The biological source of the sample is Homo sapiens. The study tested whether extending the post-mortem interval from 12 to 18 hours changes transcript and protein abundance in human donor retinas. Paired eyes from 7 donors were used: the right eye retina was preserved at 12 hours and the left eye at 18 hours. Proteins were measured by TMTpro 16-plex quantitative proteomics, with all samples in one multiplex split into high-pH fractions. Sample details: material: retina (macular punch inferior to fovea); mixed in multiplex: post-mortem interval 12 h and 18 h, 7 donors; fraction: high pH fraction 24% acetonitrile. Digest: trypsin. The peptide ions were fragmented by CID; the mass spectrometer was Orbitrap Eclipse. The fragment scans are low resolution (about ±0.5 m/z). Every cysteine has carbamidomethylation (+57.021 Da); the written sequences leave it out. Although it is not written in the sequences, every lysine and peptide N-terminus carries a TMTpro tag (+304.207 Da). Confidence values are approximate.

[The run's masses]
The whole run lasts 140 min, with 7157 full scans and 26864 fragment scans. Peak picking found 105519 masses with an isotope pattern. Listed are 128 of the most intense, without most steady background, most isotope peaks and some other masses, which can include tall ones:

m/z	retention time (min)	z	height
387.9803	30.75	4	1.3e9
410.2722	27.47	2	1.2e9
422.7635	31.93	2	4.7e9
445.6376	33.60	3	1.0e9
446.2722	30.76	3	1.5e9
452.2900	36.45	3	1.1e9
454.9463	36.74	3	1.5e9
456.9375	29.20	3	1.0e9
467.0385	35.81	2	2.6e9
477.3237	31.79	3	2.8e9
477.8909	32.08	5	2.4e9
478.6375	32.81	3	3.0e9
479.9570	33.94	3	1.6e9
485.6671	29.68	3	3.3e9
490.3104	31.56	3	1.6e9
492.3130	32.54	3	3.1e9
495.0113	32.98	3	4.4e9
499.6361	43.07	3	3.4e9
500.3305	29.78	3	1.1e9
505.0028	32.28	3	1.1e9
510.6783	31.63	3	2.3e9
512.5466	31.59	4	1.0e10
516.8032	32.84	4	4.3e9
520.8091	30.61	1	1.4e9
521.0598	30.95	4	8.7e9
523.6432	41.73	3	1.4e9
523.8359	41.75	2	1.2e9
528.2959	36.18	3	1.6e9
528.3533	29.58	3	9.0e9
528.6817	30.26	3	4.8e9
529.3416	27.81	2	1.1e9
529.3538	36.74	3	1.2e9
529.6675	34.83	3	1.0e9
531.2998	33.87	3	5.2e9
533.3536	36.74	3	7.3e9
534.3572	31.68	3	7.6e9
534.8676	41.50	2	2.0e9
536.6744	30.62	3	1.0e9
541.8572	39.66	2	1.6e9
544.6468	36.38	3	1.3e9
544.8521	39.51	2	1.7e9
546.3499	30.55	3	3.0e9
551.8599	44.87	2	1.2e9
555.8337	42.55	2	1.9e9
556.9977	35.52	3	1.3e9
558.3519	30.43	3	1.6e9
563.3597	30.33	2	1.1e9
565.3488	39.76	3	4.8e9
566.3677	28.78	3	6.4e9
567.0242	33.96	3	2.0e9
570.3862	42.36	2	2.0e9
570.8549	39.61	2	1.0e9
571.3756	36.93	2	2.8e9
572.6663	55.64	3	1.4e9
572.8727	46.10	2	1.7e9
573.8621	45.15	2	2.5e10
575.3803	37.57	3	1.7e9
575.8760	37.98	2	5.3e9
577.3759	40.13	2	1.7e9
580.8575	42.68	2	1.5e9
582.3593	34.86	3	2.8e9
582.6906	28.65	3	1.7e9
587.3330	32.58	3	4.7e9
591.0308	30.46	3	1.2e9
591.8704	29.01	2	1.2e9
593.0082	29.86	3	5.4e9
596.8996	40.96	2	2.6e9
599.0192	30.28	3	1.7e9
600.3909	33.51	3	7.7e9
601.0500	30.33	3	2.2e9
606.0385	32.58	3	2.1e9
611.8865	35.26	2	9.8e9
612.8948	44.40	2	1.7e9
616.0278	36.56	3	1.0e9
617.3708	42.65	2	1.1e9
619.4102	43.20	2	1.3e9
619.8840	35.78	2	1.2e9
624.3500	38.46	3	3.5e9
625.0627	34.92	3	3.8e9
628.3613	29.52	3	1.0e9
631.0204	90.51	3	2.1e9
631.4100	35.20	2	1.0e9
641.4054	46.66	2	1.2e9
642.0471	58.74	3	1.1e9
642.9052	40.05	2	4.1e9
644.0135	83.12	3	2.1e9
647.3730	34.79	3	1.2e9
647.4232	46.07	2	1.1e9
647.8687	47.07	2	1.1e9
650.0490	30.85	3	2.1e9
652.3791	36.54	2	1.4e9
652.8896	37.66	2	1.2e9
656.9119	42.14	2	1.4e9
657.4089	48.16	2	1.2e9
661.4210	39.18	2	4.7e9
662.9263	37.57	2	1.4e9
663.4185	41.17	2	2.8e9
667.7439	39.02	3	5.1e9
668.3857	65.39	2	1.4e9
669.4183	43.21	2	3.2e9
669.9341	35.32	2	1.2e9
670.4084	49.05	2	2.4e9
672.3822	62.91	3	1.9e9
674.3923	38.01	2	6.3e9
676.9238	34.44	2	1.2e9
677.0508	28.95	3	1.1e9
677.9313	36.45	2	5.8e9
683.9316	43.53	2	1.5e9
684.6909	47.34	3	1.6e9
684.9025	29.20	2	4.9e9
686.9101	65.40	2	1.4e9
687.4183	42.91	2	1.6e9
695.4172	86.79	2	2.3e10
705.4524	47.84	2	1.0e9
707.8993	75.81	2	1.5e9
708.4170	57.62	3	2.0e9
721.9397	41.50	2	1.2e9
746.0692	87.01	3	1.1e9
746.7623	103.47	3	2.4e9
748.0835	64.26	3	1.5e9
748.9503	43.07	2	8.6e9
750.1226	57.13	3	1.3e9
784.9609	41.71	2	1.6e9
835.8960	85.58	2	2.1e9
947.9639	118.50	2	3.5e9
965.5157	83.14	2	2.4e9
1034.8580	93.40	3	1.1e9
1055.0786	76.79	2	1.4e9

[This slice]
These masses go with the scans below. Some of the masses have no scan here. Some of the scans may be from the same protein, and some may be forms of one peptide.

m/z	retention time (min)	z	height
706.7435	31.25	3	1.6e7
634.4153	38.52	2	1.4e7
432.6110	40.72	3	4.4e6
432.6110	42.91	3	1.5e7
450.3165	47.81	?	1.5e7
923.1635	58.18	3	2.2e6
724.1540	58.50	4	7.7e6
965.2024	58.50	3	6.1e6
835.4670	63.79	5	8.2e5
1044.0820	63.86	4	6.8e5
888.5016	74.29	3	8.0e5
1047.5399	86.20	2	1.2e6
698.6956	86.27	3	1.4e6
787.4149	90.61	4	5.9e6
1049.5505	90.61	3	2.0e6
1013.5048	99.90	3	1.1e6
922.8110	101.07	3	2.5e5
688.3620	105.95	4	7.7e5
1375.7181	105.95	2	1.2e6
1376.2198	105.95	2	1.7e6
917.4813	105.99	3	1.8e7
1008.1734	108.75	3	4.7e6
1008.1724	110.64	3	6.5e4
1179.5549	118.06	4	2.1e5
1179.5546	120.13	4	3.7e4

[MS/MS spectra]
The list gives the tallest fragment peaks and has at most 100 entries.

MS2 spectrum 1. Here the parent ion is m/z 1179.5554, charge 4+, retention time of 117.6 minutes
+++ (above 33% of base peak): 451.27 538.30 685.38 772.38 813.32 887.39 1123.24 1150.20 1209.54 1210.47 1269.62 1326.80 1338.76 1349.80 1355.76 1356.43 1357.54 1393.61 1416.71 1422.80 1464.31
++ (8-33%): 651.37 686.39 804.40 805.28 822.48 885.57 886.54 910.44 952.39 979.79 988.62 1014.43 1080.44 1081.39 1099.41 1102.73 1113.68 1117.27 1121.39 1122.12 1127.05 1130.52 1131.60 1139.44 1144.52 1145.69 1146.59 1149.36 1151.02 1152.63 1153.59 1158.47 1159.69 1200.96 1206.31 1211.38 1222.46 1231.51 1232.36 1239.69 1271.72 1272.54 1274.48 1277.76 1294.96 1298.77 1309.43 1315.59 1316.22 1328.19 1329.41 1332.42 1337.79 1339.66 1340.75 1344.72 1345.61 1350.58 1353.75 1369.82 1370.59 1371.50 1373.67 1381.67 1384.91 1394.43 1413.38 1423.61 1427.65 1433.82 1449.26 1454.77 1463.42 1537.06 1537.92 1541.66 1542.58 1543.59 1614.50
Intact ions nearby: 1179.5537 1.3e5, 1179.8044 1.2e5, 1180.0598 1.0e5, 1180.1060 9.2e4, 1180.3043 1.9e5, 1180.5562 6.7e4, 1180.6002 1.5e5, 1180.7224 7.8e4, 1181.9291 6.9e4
Fragment annotation:
| m/z | ion |
|---|---|
| 451.27 | y1 |
| 538.30 | y2 |
| 685.38 | y3 |
| 686.39 | y3 iso1 |
| 772.38 | y4 |
| 885.57 | y5 |
| 952.39 | b6 |
| 1014.43 | y6 |
| 1081.39 | b7 |
| 1113.68 | y7 |
| 1206.31 | y18²⁺ |
| 1209.54 | b19²⁺ |
| 1370.59 | y21²⁺ |
| 1463.42 | y23²⁺ |
| 1542.58 | b11 |
| 1543.59 | b11 iso1 |
Candidate: AEN[+0.9840]GQFEEFGQTFGENDVIGCFANFETEEVELSFSK - 75%; alternatively AENGQFEEFGQTFGENDVIGCFAN[+0.9840]FETEEVELSFSK - 10%
Same sequence; the site is what is uncertain.

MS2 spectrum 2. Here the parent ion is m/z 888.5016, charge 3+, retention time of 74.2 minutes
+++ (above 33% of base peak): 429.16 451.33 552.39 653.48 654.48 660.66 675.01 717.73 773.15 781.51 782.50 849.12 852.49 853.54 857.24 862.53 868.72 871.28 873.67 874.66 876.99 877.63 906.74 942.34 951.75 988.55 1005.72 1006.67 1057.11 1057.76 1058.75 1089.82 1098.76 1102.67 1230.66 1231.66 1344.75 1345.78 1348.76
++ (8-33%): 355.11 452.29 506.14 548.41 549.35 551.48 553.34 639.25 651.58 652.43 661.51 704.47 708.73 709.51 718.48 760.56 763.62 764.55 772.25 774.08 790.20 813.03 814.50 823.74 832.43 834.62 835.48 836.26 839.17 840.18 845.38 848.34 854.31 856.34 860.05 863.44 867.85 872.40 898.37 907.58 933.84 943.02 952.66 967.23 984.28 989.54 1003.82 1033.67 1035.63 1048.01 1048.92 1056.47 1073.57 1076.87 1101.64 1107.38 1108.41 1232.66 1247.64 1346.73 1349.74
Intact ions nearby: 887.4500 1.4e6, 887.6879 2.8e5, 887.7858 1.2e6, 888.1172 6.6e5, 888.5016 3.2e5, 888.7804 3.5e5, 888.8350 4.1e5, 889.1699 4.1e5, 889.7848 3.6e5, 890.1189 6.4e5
Fragment annotation:
| m/z | ion |
|---|---|
| 451.33 | y1 |
| 452.29 | y1 iso1 |
| 552.39 | y2 |
| 553.34 | y2 iso1 |
| 653.48 | y3 |
| 660.66 | y9²⁺ |
| 717.73 | y10²⁺ |
| 760.56 | b5 |
| 781.51 | y4 |
| 852.49 | y5 |
| 853.54 | y5 iso1 |
| 857.24 | b13²⁺ |
| 873.67 | b6 |
| 906.74 | b14²⁺ |
| 942.34 | b15²⁺ |
| 988.55 | b7 |
| 989.54 | b7 iso1 |
| 1101.64 | b8 |
| 1107.38 | b18²⁺ |
| 1230.66 | b9 |
| 1344.75 | b10 |
Candidate: GVEGLIDIENPNR[+0.9840]VAQTTK - 90%; alternatively GVEGLIDIENPN[+0.9840]RVAQTTK - 5%
Same sequence; the site is what is uncertain.

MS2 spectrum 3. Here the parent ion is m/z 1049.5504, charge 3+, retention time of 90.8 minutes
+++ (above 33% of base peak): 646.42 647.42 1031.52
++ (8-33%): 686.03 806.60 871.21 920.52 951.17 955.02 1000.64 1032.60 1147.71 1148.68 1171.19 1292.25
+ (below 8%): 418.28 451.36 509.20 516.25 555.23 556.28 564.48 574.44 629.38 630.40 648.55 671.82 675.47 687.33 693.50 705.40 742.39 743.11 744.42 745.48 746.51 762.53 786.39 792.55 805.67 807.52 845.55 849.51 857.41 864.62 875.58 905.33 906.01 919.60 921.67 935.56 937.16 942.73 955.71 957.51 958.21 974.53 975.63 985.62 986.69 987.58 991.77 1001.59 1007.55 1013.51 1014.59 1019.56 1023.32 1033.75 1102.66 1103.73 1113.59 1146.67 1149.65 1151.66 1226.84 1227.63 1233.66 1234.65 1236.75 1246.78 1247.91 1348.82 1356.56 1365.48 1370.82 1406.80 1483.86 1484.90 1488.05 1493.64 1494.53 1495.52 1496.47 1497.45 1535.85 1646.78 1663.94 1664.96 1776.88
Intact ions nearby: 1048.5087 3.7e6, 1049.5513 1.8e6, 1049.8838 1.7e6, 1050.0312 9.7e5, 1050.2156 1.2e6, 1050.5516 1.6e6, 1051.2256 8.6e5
Fragment annotation:
| m/z | ion |
|---|---|
| 451.36 | y1 |
| 564.48 | y2 |
| 647.42 | a3 |
| 686.03 | b10²⁺ |
| 693.50 | y3 |
| 742.39 | b11²⁺ |
| 746.51 | b4 |
| 806.60 | y4 |
| 807.52 | y4 iso1 |
| 845.55 | b5 |
| 871.21 | b13²⁺ |
| 951.17 | b14²⁺ |
| 974.53 | b6 |
| 975.63 | b6 iso1 |
| 1000.64 | b15²⁺ |
| 1031.52 | b7 |
| 1102.66 | b8 |
| 1103.73 | b8 iso1 |
| 1113.59 | b17²⁺ |
| 1147.71 | y7 |
| 1148.68 | y7 iso1 |
| 1171.19 | b18²⁺ |
| 1233.66 | b9 |
| 1234.65 | b9 iso1 |
| 1246.78 | y8 |
| 1247.91 | y8 iso1 |
| 1292.25 | b20²⁺ or y20-H2O²⁺ |
| 1348.82 | b21²⁺ |
| 1406.80 | y9 |
| 1483.86 | b11 |
| 1484.90 | b11 iso1 |
| 1535.85 | y10 |
| 1663.94 | y11 |
| 1664.96 | y11 iso1 |
Candidate: IQEAVEGAMHIQECVPEDLELK - 99%

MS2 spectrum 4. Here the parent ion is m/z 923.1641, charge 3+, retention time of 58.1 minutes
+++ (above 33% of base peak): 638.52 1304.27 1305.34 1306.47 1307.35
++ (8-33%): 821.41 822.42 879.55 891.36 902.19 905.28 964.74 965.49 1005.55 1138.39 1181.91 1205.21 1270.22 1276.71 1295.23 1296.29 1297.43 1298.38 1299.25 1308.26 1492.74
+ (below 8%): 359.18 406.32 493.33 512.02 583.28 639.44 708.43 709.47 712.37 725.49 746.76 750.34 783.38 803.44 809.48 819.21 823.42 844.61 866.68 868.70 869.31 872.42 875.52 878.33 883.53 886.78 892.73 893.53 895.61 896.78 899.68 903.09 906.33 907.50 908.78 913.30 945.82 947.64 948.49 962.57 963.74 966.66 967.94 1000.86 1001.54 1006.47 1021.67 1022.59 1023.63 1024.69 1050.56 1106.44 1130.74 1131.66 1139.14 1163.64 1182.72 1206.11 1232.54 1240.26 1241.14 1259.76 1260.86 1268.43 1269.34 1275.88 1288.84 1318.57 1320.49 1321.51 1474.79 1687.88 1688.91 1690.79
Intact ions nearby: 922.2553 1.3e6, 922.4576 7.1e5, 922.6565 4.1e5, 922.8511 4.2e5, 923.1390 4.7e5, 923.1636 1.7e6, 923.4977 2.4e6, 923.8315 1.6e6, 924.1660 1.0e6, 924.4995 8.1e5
Fragment annotation:
| m/z | ion |
|---|---|
| 359.18 | y3 |
| 406.32 | b1 |
| 493.33 | b2 |
| 638.52 | y12²⁺ |
| 725.49 | y6 |
| 750.34 | b4 |
| 821.41 | y7-NH3 |
| 878.33 | b5 |
| 902.19 | y17²⁺ |
| 965.49 | b6 or b16²⁺ |
| 1005.55 | y9-NH3 |
| 1006.47 | y9-NH3 iso1 |
| 1022.59 | y9 |
| 1023.63 | y9 iso1 |
| 1138.39 | y21²⁺ |
| 1163.64 | b8 |
| 1181.91 | y22²⁺ |
| 1205.21 | b20²⁺ |
| 1275.88 | y12 |
| 1276.71 | b9 |
| 1297.43 | b22²⁺ |
| 1492.74 | b11 |
Candidate: TSPCQSPTISEGPVPSLPIRPSR - 99%

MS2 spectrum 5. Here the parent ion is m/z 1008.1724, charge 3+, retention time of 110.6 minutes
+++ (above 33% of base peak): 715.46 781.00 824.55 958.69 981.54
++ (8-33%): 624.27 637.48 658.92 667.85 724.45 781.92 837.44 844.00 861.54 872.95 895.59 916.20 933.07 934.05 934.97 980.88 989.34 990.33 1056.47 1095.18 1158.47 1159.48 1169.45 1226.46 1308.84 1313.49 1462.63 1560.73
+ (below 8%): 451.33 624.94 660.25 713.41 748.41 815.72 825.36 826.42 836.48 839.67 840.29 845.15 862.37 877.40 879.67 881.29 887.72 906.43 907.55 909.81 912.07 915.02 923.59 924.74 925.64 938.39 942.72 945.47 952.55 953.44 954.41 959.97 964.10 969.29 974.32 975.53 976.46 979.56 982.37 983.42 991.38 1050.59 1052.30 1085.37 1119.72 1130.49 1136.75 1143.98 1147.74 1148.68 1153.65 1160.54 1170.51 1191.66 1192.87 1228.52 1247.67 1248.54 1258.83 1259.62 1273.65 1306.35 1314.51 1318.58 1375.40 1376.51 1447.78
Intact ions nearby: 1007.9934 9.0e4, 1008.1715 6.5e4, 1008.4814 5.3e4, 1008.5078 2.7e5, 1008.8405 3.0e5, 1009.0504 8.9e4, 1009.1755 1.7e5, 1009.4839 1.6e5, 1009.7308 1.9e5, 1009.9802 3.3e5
Fragment annotation:
| m/z | ion |
|---|---|
| 667.85 | b10²⁺ |
| 724.45 | b11²⁺ |
| 748.41 | b5 |
| 781.00 | b12²⁺ |
| 824.55 | b13²⁺ |
| 844.00 | b14-H2O²⁺ |
| 877.40 | b6 |
| 933.07 | b15²⁺ |
| 981.54 | b16²⁺ |
| 1095.18 | b18²⁺ |
| 1158.47 | y11 |
| 1159.48 | y11 iso1 |
| 1247.67 | b9 |
| 1308.84 | b22²⁺ |
| 1318.58 | y12 |
| 1447.78 | b11 |
| 1462.63 | y14 |
| 1560.73 | b12 |
Candidate: GSLSVEEQLSLISGCPNIQEAVEGAM - 90%

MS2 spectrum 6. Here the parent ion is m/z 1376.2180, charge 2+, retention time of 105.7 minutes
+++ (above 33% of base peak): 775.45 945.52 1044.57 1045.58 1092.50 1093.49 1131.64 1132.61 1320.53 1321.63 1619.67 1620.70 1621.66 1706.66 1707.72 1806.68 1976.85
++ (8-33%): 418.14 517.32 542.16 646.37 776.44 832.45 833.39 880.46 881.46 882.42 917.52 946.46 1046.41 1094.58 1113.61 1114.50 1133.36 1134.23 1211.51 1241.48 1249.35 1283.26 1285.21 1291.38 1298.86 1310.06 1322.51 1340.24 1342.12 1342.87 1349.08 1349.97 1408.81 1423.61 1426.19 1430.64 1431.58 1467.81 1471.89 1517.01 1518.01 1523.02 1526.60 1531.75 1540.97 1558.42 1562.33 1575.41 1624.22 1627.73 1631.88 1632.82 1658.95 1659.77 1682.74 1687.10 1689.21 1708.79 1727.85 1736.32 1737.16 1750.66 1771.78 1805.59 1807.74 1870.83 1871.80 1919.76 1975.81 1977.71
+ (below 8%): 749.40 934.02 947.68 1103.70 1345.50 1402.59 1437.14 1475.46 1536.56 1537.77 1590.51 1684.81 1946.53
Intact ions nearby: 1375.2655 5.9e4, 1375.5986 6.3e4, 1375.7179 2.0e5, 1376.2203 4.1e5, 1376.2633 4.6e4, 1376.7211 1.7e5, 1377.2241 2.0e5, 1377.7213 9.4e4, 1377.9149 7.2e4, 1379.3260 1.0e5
Fragment annotation:
| m/z | ion |
|---|---|
| 418.14 | b1 |
| 517.32 | b2 |
| 646.37 | b3 |
| 749.40 | y7 |
| 775.45 | b4 |
| 776.44 | b4 iso1 |
| 832.45 | b5 |
| 833.39 | b5 iso1 |
| 880.46 | y8 |
| 917.52 | a6 |
| 945.52 | b6 |
| 946.46 | b6 iso1 |
| 1044.57 | b7 |
| 1045.58 | b7 iso1 |
| 1092.50 | y10 |
| 1093.49 | y10 iso1 |
| 1103.70 | a8 |
| 1113.61 | b8-H2O |
| 1114.50 | b8-H2O iso1 |
| 1131.64 | b8 |
| 1132.61 | b8 iso1 |
| 1320.53 | y12 |
| 1321.63 | y12 iso1 |
| 1402.59 | a11 |
| 1430.64 | b11 |
| 1431.58 | b11 iso1 |
| 1619.67 | y15 |
| 1658.95 | b13 |
| 1706.66 | y16 |
| 1771.78 | b14 |
| 1975.81 | y19 |
Candidate: LVEEGIVSPSDLDLVMSEGLGMR with an M+1 precursor - 99%

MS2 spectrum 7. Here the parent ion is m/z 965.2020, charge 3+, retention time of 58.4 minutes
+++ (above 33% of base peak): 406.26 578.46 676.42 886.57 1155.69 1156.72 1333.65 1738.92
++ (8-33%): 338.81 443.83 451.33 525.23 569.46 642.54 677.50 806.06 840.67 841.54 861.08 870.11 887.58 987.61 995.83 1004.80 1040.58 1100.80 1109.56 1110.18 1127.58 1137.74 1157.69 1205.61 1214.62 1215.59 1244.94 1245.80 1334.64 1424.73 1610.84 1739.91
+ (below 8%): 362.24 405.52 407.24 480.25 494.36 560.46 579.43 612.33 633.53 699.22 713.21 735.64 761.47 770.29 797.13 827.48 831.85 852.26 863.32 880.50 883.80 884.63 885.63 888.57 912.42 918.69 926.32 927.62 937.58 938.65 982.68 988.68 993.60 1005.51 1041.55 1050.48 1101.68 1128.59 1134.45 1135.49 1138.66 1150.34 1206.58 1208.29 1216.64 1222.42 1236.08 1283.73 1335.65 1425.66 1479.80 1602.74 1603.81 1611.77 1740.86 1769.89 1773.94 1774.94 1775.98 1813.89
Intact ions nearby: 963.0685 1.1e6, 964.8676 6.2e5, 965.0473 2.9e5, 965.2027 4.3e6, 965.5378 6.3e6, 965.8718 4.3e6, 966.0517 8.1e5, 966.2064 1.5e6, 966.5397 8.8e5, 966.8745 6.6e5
Fragment annotation:
| m/z | ion |
|---|---|
| 338.81 | y3²⁺ |
| 406.26 | b1 |
| 407.24 | b1 iso1 |
| 443.83 | y5²⁺ |
| 451.33 | y1 |
| 494.36 | y6²⁺ |
| 560.46 | b3 |
| 578.46 | y8²⁺ |
| 642.54 | y9²⁺ |
| 676.42 | y3 |
| 677.50 | y3 iso1 |
| 735.64 | y11²⁺ |
| 761.47 | b13-H2O²⁺ |
| 806.06 | b14²⁺ |
| 840.67 | y13²⁺ |
| 861.08 | b15-H2O²⁺ |
| 870.11 | b15²⁺ |
| 886.57 | y5 |
| 887.58 | y5 iso1 |
| 912.42 | b7 |
| 927.62 | y15²⁺ |
| 987.61 | y6 |
| 988.68 | y6 iso1 |
| 1004.80 | b18²⁺ |
| 1040.58 | b8 |
| 1041.55 | b8 iso1 |
| 1100.80 | b20-H2O²⁺ |
| 1109.56 | b9-H2O or b20²⁺ |
| 1127.58 | b9 |
| 1128.59 | b9 iso1 |
| 1137.74 | y8-H2O |
| 1155.69 | y8 |
| 1156.72 | y8 iso1 |
| 1214.62 | b10 |
| 1215.59 | b10 iso1 |
| 1244.94 | y22²⁺ |
| 1283.73 | y9 |
| 1424.73 | b12 |
| 1425.66 | b12 iso1 |
| 1610.84 | b14 |
| 1611.77 | b14 iso1 |
| 1738.92 | b15 |
| 1739.91 | b15 iso1 |
Candidate: TPGPPSAQSSPIDAQPATPLPQK - 99%

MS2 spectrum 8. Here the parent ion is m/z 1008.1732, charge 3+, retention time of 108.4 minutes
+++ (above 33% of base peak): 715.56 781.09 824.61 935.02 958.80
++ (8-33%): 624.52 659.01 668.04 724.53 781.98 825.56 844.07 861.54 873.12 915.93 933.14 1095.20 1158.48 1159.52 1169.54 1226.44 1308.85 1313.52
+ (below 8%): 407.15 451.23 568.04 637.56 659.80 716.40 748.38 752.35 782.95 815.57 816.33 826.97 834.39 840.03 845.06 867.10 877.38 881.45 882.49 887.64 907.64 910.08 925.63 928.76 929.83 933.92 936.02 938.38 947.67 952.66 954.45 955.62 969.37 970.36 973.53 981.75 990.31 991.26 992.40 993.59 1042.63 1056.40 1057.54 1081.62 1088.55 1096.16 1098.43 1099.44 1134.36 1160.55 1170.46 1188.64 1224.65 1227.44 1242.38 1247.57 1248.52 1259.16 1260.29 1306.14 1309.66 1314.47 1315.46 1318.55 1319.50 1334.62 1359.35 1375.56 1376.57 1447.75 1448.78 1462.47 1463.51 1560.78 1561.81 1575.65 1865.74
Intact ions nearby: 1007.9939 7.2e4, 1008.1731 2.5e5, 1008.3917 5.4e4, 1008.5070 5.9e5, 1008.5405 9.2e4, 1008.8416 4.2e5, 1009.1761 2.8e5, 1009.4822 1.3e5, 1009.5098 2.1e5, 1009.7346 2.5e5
Same precursor as scan 5, but 2 min earlier. The peaks in common include scan 5's b12, b12²⁺, b13²⁺, b15²⁺, b18²⁺, b22²⁺, y11 and y12.
Fragment annotation:
| m/z | ion |
|---|---|
| 407.15 | y4 |
| 624.52 | b9²⁺ |
| 668.04 | b10²⁺ |
| 724.53 | b11²⁺ |
| 748.38 | b5 |
| 781.09 | b12²⁺ |
| 824.61 | b13²⁺ |
| 834.39 | y8 |
| 844.07 | b14-H2O²⁺ |
| 877.38 | b6 |
| 933.14 | b15²⁺ |
| 1095.20 | b18²⁺ |
| 1158.48 | y11 |
| 1159.52 | y11 iso1 |
| 1247.57 | b9 |
| 1248.52 | b9 iso1 |
| 1259.16 | b21²⁺ |
| 1308.85 | b22²⁺ |
| 1318.55 | y12 |
| 1319.50 | y12 iso1 |
| 1334.62 | b10 |
| 1375.56 | y13 |
| 1376.57 | y13 iso1 |
| 1447.75 | b11 |
| 1448.78 | b11 iso1 |
| 1560.78 | b12 |
| 1561.81 | b12 iso1 |
| 1575.65 | y15 |
Candidate: GSLSVEEQLSLISGCPNIQEAVEGAM - 90%

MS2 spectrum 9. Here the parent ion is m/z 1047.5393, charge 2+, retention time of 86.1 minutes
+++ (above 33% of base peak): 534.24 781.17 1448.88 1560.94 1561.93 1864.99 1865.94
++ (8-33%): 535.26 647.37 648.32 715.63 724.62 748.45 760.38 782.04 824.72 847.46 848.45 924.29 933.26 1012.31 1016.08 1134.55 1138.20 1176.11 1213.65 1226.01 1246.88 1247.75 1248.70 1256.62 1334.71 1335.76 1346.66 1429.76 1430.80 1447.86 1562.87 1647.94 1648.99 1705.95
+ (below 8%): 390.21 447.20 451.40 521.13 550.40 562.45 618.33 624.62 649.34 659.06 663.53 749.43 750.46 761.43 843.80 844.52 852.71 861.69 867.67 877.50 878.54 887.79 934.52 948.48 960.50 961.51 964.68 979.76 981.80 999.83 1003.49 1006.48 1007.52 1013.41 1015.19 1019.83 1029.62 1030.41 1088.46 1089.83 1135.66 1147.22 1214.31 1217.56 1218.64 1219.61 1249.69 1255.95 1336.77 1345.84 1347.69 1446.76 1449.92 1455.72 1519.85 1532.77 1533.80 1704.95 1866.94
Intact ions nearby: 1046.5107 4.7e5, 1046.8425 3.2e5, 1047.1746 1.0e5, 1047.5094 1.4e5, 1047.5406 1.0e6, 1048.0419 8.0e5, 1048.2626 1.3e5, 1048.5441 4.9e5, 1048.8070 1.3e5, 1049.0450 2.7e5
Relative to scan 5, the neutral mass is about 928.43 Da lighter. Recurring here: scan 5's b5, b6, b9, b11 and b12. Shifted by that mass: scan 5's y12 to 390.21 (y3 here), y14 to 534.24 (y5 here).
Fragment annotation:
| m/z | ion |
|---|---|
| 390.21 | y3 |
| 447.20 | y4 |
| 534.24 | y5 |
| 535.26 | y5 iso1 |
| 562.45 | b3 |
| 647.37 | y6 |
| 648.32 | y6 iso1 |
| 748.45 | b5 |
| 749.43 | b5 iso1 |
| 760.38 | y7 |
| 761.43 | y7 iso1 |
| 847.46 | y8 |
| 848.45 | y8 iso1 |
| 877.50 | b6 |
| 878.54 | b6 iso1 |
| 960.50 | y9 |
| 961.51 | y9 iso1 |
| 1006.48 | b7 |
| 1134.55 | b8 |
| 1135.66 | b8 iso1 |
| 1217.56 | y11 |
| 1247.75 | b9 |
| 1248.70 | b9 iso1 |
| 1334.71 | b10 |
| 1335.76 | b10 iso1 |
| 1346.66 | y12 |
| 1347.69 | y12 iso1 |
| 1429.76 | b11-H2O |
| 1447.86 | b11 |
| 1532.77 | y14 |
| 1560.94 | b12 |
| 1561.93 | b12 iso1 |
| 1647.94 | b13 |
| 1648.99 | b13 iso1 |
| 1704.95 | b14 |
| 1705.95 | b14 iso1 |
| 1864.99 | b15 |
| 1865.94 | b15 iso1 |
Candidate: GSLSVEEQLSLISGCPN - 99%

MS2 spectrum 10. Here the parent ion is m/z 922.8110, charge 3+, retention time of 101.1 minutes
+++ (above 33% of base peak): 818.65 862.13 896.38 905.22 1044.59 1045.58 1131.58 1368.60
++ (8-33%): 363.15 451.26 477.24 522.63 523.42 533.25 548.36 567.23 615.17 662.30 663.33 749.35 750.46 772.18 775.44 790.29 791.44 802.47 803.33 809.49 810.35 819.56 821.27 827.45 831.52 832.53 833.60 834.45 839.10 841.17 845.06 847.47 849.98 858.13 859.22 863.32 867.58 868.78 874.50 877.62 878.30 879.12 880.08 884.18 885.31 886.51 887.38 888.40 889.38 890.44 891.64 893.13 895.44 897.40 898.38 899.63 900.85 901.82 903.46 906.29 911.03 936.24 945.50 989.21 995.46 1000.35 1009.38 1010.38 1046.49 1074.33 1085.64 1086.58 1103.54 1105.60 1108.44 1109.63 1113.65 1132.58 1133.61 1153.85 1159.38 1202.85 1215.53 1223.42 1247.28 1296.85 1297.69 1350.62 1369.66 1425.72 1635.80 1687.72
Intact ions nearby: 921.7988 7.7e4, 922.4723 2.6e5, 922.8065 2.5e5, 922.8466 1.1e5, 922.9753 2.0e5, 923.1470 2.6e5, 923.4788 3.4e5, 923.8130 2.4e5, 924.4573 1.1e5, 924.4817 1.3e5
Fragment annotation:
| m/z | ion |
|---|---|
| 363.15 | y3 |
| 533.25 | y5 |
| 662.30 | y6 |
| 663.33 | y6 iso1 |
| 749.35 | y7 |
| 750.46 | y7 iso1 |
| 775.44 | b4 |
| 818.65 | y15²⁺ |
| 832.53 | b5 |
| 833.60 | b5 iso1 |
| 862.13 | y16²⁺ |
| 877.62 | b14-H2O²⁺ |
| 886.51 | b14²⁺ |
| 896.38 | y8 |
| 897.40 | y8 iso1 |
| 936.24 | b15²⁺ |
| 945.50 | b6 |
| 995.46 | y9 |
| 1044.59 | b7 |
| 1045.58 | b7 iso1 |
| 1108.44 | y10 |
| 1109.63 | y10 iso1 |
| 1113.65 | b8-H2O |
| 1131.58 | b8 |
| 1132.58 | b8 iso1 |
| 1202.85 | b20²⁺ |
| 1296.85 | b22²⁺ |
| 1635.80 | y15 |
Candidate: LVEEGIVSPSDLDLVM[+15.9949]SEGLGMR - 99%

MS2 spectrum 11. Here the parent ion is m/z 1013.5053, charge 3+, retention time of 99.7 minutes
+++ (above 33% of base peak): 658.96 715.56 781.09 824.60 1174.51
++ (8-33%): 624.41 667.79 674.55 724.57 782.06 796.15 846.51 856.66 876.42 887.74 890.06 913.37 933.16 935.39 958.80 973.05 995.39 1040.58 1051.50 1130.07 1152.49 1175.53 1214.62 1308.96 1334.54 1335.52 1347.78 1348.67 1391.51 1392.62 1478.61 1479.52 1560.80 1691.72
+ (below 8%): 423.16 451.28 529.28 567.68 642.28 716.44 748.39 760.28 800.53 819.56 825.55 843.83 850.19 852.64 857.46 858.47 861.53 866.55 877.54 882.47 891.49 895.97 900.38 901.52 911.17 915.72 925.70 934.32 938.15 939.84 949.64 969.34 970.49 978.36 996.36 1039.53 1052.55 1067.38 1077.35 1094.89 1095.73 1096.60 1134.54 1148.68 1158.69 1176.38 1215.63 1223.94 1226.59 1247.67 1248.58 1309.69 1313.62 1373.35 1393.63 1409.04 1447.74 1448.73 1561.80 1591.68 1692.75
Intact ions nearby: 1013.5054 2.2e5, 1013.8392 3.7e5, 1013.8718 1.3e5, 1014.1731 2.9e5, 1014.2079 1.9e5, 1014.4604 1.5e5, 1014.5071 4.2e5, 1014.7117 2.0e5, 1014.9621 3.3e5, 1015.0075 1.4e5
Compared with scan 8, the neutral mass is about 16.00 Da heavier. Recurring here: scan 8's b10²⁺, b11, b11²⁺, b12, b12²⁺, b13²⁺, b15²⁺ and b22²⁺. Shifted by that mass: that scan's y4 to 423.16, y11 to 1174.51, y12 to 1334.54, y13 to 1391.51, y15 to 1591.68.
Fragment annotation:
| m/z | ion |
|---|---|
| 423.16 | y4 |
| 624.41 | b9²⁺ |
| 667.79 | b10²⁺ |
| 724.57 | b11²⁺ |
| 748.39 | b5 |
| 781.09 | b12²⁺ |
| 824.60 | b13²⁺ |
| 933.16 | b15²⁺ |
| 1077.35 | y10 |
| 1134.54 | b8 |
| 1174.51 | y11 |
| 1175.53 | y11 iso1 |
| 1214.62 | b20-H2O²⁺ |
| 1247.67 | b9 |
| 1248.58 | b9 iso1 |
| 1308.96 | b22²⁺ |
| 1334.54 | y12 |
| 1335.52 | y12 iso1 |
| 1391.51 | y13 |
| 1392.62 | y13 iso1 |
| 1447.74 | b11 |
| 1448.73 | b11 iso1 |
| 1478.61 | y14 |
| 1479.52 | y14 iso1 |
| 1560.80 | b12 |
| 1561.80 | b12 iso1 |
| 1591.68 | y15 |
Candidate: GSLSVEEQLSLISGCPNIQEAVEGAM[+15.9949] - 90%

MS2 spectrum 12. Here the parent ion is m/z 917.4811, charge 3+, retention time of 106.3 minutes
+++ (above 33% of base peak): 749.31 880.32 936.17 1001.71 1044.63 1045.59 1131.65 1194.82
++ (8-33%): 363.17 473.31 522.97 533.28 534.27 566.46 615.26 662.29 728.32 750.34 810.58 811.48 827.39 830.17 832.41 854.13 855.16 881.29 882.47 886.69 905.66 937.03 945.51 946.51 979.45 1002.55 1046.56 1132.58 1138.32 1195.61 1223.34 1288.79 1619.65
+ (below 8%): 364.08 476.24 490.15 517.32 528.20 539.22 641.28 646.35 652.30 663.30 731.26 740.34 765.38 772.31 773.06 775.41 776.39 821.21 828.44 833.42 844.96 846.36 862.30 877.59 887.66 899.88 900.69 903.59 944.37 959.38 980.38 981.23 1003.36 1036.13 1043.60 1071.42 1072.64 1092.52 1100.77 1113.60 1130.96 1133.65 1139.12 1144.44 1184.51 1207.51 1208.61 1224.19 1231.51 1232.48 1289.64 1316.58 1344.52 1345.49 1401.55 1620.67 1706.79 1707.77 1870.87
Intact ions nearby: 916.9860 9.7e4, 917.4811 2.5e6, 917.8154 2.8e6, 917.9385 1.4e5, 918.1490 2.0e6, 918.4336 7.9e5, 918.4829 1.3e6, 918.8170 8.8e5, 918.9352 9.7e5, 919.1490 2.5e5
Against scan 10, this peptide measures about 15.99 Da lighter. Recurring here: that scan's b7, b8, b14²⁺, b15²⁺, y3, y5, y6 and y7. Moved by the same mass, divided by the ion's charge: that scan's b20²⁺ to 1194.82, b22²⁺ to 1288.79, y8 to 880.32, y9 to 979.45, y10 to 1092.52.
Fragment annotation:
| m/z | ion |
|---|---|
| 363.17 | y3 |
| 364.08 | y3 iso1 |
| 473.31 | b6²⁺ |
| 476.24 | y4 |
| 517.32 | b2 |
| 522.97 | b7²⁺ |
| 533.28 | y5 |
| 534.27 | y5 iso1 |
| 566.46 | b8²⁺ |
| 646.35 | b3 |
| 662.29 | y6 |
| 663.30 | y6 iso1 |
| 731.26 | y7-H2O |
| 749.31 | y7 |
| 750.34 | y7 iso1 |
| 775.41 | b4 |
| 810.58 | y15²⁺ |
| 830.17 | b13²⁺ |
| 832.41 | b5 |
| 833.42 | b5 iso1 |
| 854.13 | y16²⁺ |
| 862.30 | y8-H2O |
| 877.59 | b14-H2O²⁺ |
| 880.32 | y8 |
| 881.29 | y8 iso1 |
| 886.69 | b14²⁺ |
| 903.59 | y17²⁺ |
| 936.17 | b15²⁺ |
| 945.51 | b6 |
| 946.51 | b6 iso1 |
| 979.45 | y9 |
| 980.38 | y9 iso1 |
| 1001.71 | b16²⁺ |
| 1036.13 | b17-H2O²⁺ |
| 1044.63 | b7 |
| 1045.59 | b7 iso1 |
| 1092.52 | y10 |
| 1113.60 | b8-H2O |
| 1131.65 | b8 |
| 1132.58 | b8 iso1 |
| 1138.32 | b19²⁺ |
| 1194.82 | b20²⁺ |
| 1207.51 | y11 |
| 1208.61 | y11 iso1 |
| 1223.34 | b21²⁺ |
| 1288.79 | b22²⁺ |
| 1619.65 | y15 |
| 1620.67 | y15 iso1 |
| 1706.79 | y16 |
| 1707.77 | y16 iso1 |
| 1870.87 | b15 |
Candidate: LVEEGIVSPSDLDLVMSEGLGMR - 99%

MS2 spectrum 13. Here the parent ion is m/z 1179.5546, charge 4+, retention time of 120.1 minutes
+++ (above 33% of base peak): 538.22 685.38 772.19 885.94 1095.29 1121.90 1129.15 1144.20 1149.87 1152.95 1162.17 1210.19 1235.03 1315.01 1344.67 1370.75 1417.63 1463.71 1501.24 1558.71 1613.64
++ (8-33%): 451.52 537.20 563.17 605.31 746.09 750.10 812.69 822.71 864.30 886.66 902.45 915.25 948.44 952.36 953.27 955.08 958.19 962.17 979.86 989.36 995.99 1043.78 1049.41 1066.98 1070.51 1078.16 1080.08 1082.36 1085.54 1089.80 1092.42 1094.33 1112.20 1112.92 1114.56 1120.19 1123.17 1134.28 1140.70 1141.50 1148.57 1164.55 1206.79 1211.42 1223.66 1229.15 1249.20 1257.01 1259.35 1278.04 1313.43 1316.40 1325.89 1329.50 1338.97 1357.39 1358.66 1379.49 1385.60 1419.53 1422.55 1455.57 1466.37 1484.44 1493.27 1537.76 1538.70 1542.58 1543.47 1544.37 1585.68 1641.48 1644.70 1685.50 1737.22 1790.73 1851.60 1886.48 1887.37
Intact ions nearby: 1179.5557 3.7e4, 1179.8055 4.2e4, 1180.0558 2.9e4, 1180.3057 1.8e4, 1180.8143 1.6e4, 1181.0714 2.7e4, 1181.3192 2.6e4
Fragment annotation:
| m/z | ion |
|---|---|
| 538.22 | y2 |
| 685.38 | y3 |
| 772.19 | y4 |
| 952.36 | b6 |
| 1144.20 | b18-H2O²⁺ |
| 1152.95 | b18²⁺ |
| 1229.15 | b20-H2O²⁺ |
| 1313.43 | y20²⁺ |
| 1357.39 | b9 |
| 1455.57 | y10-NH3 |
| 1484.44 | b24²⁺ |
| 1542.58 | b11 |
| 1543.47 | b11 iso1 |
| 1737.22 | b28²⁺ |
| 1790.73 | b13 |
| 1851.60 | b30²⁺ |
Candidate: AEN[+0.9840]GQFEEFGQTFGENDVIGCFANFETEEVELSFSK - 70%; alternatively AENGQFEEFGQTFGEN[+0.9840]DVIGCFANFETEEVELSFSK - 10%; alternatively AENGQFEEFGQTFGENDVIGCFAN[+0.9840]FETEEVELSFSK - 5%
Same sequence; the site is what is uncertain.

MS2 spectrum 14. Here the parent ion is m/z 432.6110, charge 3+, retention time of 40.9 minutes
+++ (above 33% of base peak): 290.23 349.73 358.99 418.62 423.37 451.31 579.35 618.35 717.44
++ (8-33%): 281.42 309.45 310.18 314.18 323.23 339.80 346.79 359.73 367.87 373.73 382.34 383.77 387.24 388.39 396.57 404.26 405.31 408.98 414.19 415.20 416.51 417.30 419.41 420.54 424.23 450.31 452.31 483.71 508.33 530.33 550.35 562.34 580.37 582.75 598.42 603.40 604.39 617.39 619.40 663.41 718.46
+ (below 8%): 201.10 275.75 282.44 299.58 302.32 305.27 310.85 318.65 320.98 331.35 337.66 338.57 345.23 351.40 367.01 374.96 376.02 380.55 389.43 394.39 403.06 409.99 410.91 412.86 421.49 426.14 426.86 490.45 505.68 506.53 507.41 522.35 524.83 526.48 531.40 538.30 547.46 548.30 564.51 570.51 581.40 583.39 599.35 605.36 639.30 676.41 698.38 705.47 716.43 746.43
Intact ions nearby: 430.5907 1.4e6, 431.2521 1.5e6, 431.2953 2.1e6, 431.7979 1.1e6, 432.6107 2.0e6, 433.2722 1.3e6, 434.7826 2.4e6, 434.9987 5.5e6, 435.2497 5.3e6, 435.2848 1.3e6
Fragment annotation:
| m/z | ion |
|---|---|
| 367.87 | y4²⁺ |
| 373.73 | b5²⁺ |
| 396.57 | y5²⁺ |
| 423.37 | b6²⁺ |
| 451.31 | y1 |
| 452.31 | y1 iso1 |
| 550.35 | y2 |
| 562.34 | b3 |
| 746.43 | b5 |
Candidate: SIGSPVK - 60%

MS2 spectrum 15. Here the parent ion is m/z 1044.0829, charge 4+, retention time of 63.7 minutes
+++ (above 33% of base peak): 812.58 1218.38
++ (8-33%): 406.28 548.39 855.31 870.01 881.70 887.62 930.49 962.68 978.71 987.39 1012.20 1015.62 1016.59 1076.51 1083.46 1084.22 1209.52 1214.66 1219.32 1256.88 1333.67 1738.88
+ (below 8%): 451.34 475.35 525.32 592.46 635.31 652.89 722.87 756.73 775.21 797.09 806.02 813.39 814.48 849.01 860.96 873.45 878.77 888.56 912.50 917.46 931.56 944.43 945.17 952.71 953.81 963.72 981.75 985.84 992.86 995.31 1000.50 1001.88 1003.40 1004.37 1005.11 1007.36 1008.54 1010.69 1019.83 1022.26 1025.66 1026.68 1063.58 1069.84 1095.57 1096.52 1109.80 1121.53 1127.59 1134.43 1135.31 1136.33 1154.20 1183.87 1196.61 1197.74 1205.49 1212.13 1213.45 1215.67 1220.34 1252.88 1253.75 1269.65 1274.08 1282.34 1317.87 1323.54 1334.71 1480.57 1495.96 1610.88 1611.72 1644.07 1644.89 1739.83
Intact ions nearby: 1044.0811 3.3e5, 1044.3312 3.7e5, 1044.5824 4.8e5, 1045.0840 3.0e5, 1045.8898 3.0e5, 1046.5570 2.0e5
Relative to scan 7, the neutral mass is about 1279.72 Da heavier. Shared peaks include scan 7's b1, b7, b9, b10, b14, b15, b15²⁺ and y1. Shifted by that mass, divided by the ion's charge: scan 7's y3²⁺ to 978.71 (y12²⁺ here), y8²⁺ to 1218.38 (y17²⁺ here), y9²⁺ to 1282.34 (y18²⁺ here).
Fragment annotation:
| m/z | ion |
|---|---|
| 406.28 | b1 |
| 451.34 | y1 |
| 475.35 | a2 |
| 548.39 | y2 |
| 812.58 | y17³⁺ |
| 855.31 | y18³⁺ |
| 870.01 | b15²⁺ |
| 887.62 | y5 |
| 888.56 | y5 iso1 |
| 912.50 | b7 |
| 978.71 | y12²⁺ |
| 987.39 | y22³⁺ |
| 1015.62 | y6 |
| 1016.59 | y6 iso1 |
| 1127.59 | b9 |
| 1196.61 | b10-H2O |
| 1197.74 | b10-H2O iso1 |
| 1214.66 | b10 |
| 1215.67 | b10 iso1 |
| 1218.38 | y17²⁺ |
| 1256.88 | y31³⁺ |
| 1282.34 | y18²⁺ |
| 1317.87 | y19²⁺ |
| 1495.96 | b24²⁺ |
| 1610.88 | b14 |
| 1611.72 | b14 iso1 |
| 1644.07 | b27²⁺ |
| 1738.88 | b15 |
| 1739.83 | b15 iso1 |
Candidate: TPGPPSAQSSPIDAQPATPLPQKDPAQPLEPK - 99%

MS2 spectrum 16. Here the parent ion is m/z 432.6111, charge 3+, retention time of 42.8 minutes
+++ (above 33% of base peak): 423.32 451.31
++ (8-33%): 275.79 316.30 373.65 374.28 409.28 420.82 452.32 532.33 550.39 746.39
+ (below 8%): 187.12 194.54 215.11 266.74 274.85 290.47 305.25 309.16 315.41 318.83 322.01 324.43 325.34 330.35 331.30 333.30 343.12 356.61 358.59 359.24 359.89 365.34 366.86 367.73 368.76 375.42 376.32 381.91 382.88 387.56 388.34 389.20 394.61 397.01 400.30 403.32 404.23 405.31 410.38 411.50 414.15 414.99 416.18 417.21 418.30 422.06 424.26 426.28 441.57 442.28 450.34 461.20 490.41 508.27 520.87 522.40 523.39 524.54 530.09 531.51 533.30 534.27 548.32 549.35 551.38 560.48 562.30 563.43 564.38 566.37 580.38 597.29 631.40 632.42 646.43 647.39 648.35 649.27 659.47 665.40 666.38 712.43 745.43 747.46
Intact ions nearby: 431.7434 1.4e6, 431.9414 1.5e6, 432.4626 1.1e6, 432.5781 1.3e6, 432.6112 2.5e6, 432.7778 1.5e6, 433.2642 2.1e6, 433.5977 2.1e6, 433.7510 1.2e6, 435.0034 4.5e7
Fragment annotation:
| m/z | ion |
|---|---|
| 275.79 | y2²⁺ |
| 316.30 | b4-H2O²⁺ |
| 373.65 | b5²⁺ |
| 423.32 | b6²⁺ |
| 451.31 | y1 |
| 452.32 | y1 iso1 |
| 532.33 | y2-H2O |
| 533.30 | y2-H2O iso1 |
| 550.39 | y2 |
| 551.38 | y2 iso1 |
| 647.39 | y3 |
| 648.35 | y3 iso1 |
| 746.39 | b5 |
| 747.46 | b5 iso1 |
Candidate: SIGSPVK - 75%; alternatively SSGIPVK - 15%
Another sequence also explains some of the peaks.

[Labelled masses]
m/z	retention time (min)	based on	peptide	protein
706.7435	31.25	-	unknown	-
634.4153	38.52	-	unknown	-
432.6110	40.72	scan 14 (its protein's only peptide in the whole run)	SIGSPVK (uncertain)	TMX3, if the peptide is right (rests on one peptide)
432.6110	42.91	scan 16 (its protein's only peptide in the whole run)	SIGSPVK (uncertain)	TMX3, if the peptide is right (rests on one peptide)
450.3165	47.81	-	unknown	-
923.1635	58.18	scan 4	TSPCQSPTISEGPVPSLPIRPSR	SYNJ1
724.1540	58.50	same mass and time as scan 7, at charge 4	TPGPPSAQSSPIDAQPATPLPQK	SYNJ1
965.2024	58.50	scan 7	TPGPPSAQSSPIDAQPATPLPQK	SYNJ1
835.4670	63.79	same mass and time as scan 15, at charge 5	TPGPPSAQSSPIDAQPATPLPQKDPAQPLEPK	SYNJ1
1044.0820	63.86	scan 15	TPGPPSAQSSPIDAQPATPLPQKDPAQPLEPK	SYNJ1
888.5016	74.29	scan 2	GVEGLIDIENPNR[+0.9840]VAQTTK (site uncertain)	PDAP1
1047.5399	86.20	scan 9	GSLSVEEQLSLISGCPN	CRYL1
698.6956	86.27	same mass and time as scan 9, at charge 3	GSLSVEEQLSLISGCPN	CRYL1
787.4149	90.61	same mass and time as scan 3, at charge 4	IQEAVEGAMHIQECVPEDLELK	CRYL1
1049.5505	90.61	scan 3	IQEAVEGAMHIQECVPEDLELK	CRYL1
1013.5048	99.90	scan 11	GSLSVEEQLSLISGCPNIQEAVEGAM[+15.9949]	CRYL1
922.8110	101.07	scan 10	LVEEGIVSPSDLDLVM[+15.9949]SEGLGMR	CRYL1
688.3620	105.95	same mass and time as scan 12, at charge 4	LVEEGIVSPSDLDLVMSEGLGMR	CRYL1
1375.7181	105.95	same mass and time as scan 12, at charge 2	LVEEGIVSPSDLDLVMSEGLGMR	CRYL1
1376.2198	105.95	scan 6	LVEEGIVSPSDLDLVMSEGLGMR with an M+1 precursor	CRYL1
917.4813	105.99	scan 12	LVEEGIVSPSDLDLVMSEGLGMR	CRYL1
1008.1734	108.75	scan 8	GSLSVEEQLSLISGCPNIQEAVEGAM	CRYL1
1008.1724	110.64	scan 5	GSLSVEEQLSLISGCPNIQEAVEGAM	CRYL1
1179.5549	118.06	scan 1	AEN[+0.9840]GQFEEFGQTFGENDVIGCFANFETEEVELSFSK (site uncertain)	HNRNPUL2
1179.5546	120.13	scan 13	AEN[+0.9840]GQFEEFGQTFGENDVIGCFANFETEEVELSFSK (site uncertain)	HNRNPUL2

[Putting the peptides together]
- Scans 3, 5, 6, 8, 9, 10, 11 and 12: 4 peptides of Lambda-crystallin homolog (CRYL1, Q9Y2S2). These scans cover residues 64-102 and 209-231 of its 319 residues.
- Scans 4, 7 and 15: 3 peptides of Synaptojanin-1 (SYNJ1, O43426). These scans cover residues 1048-1070 and 1075-1106 of its 1573 residues.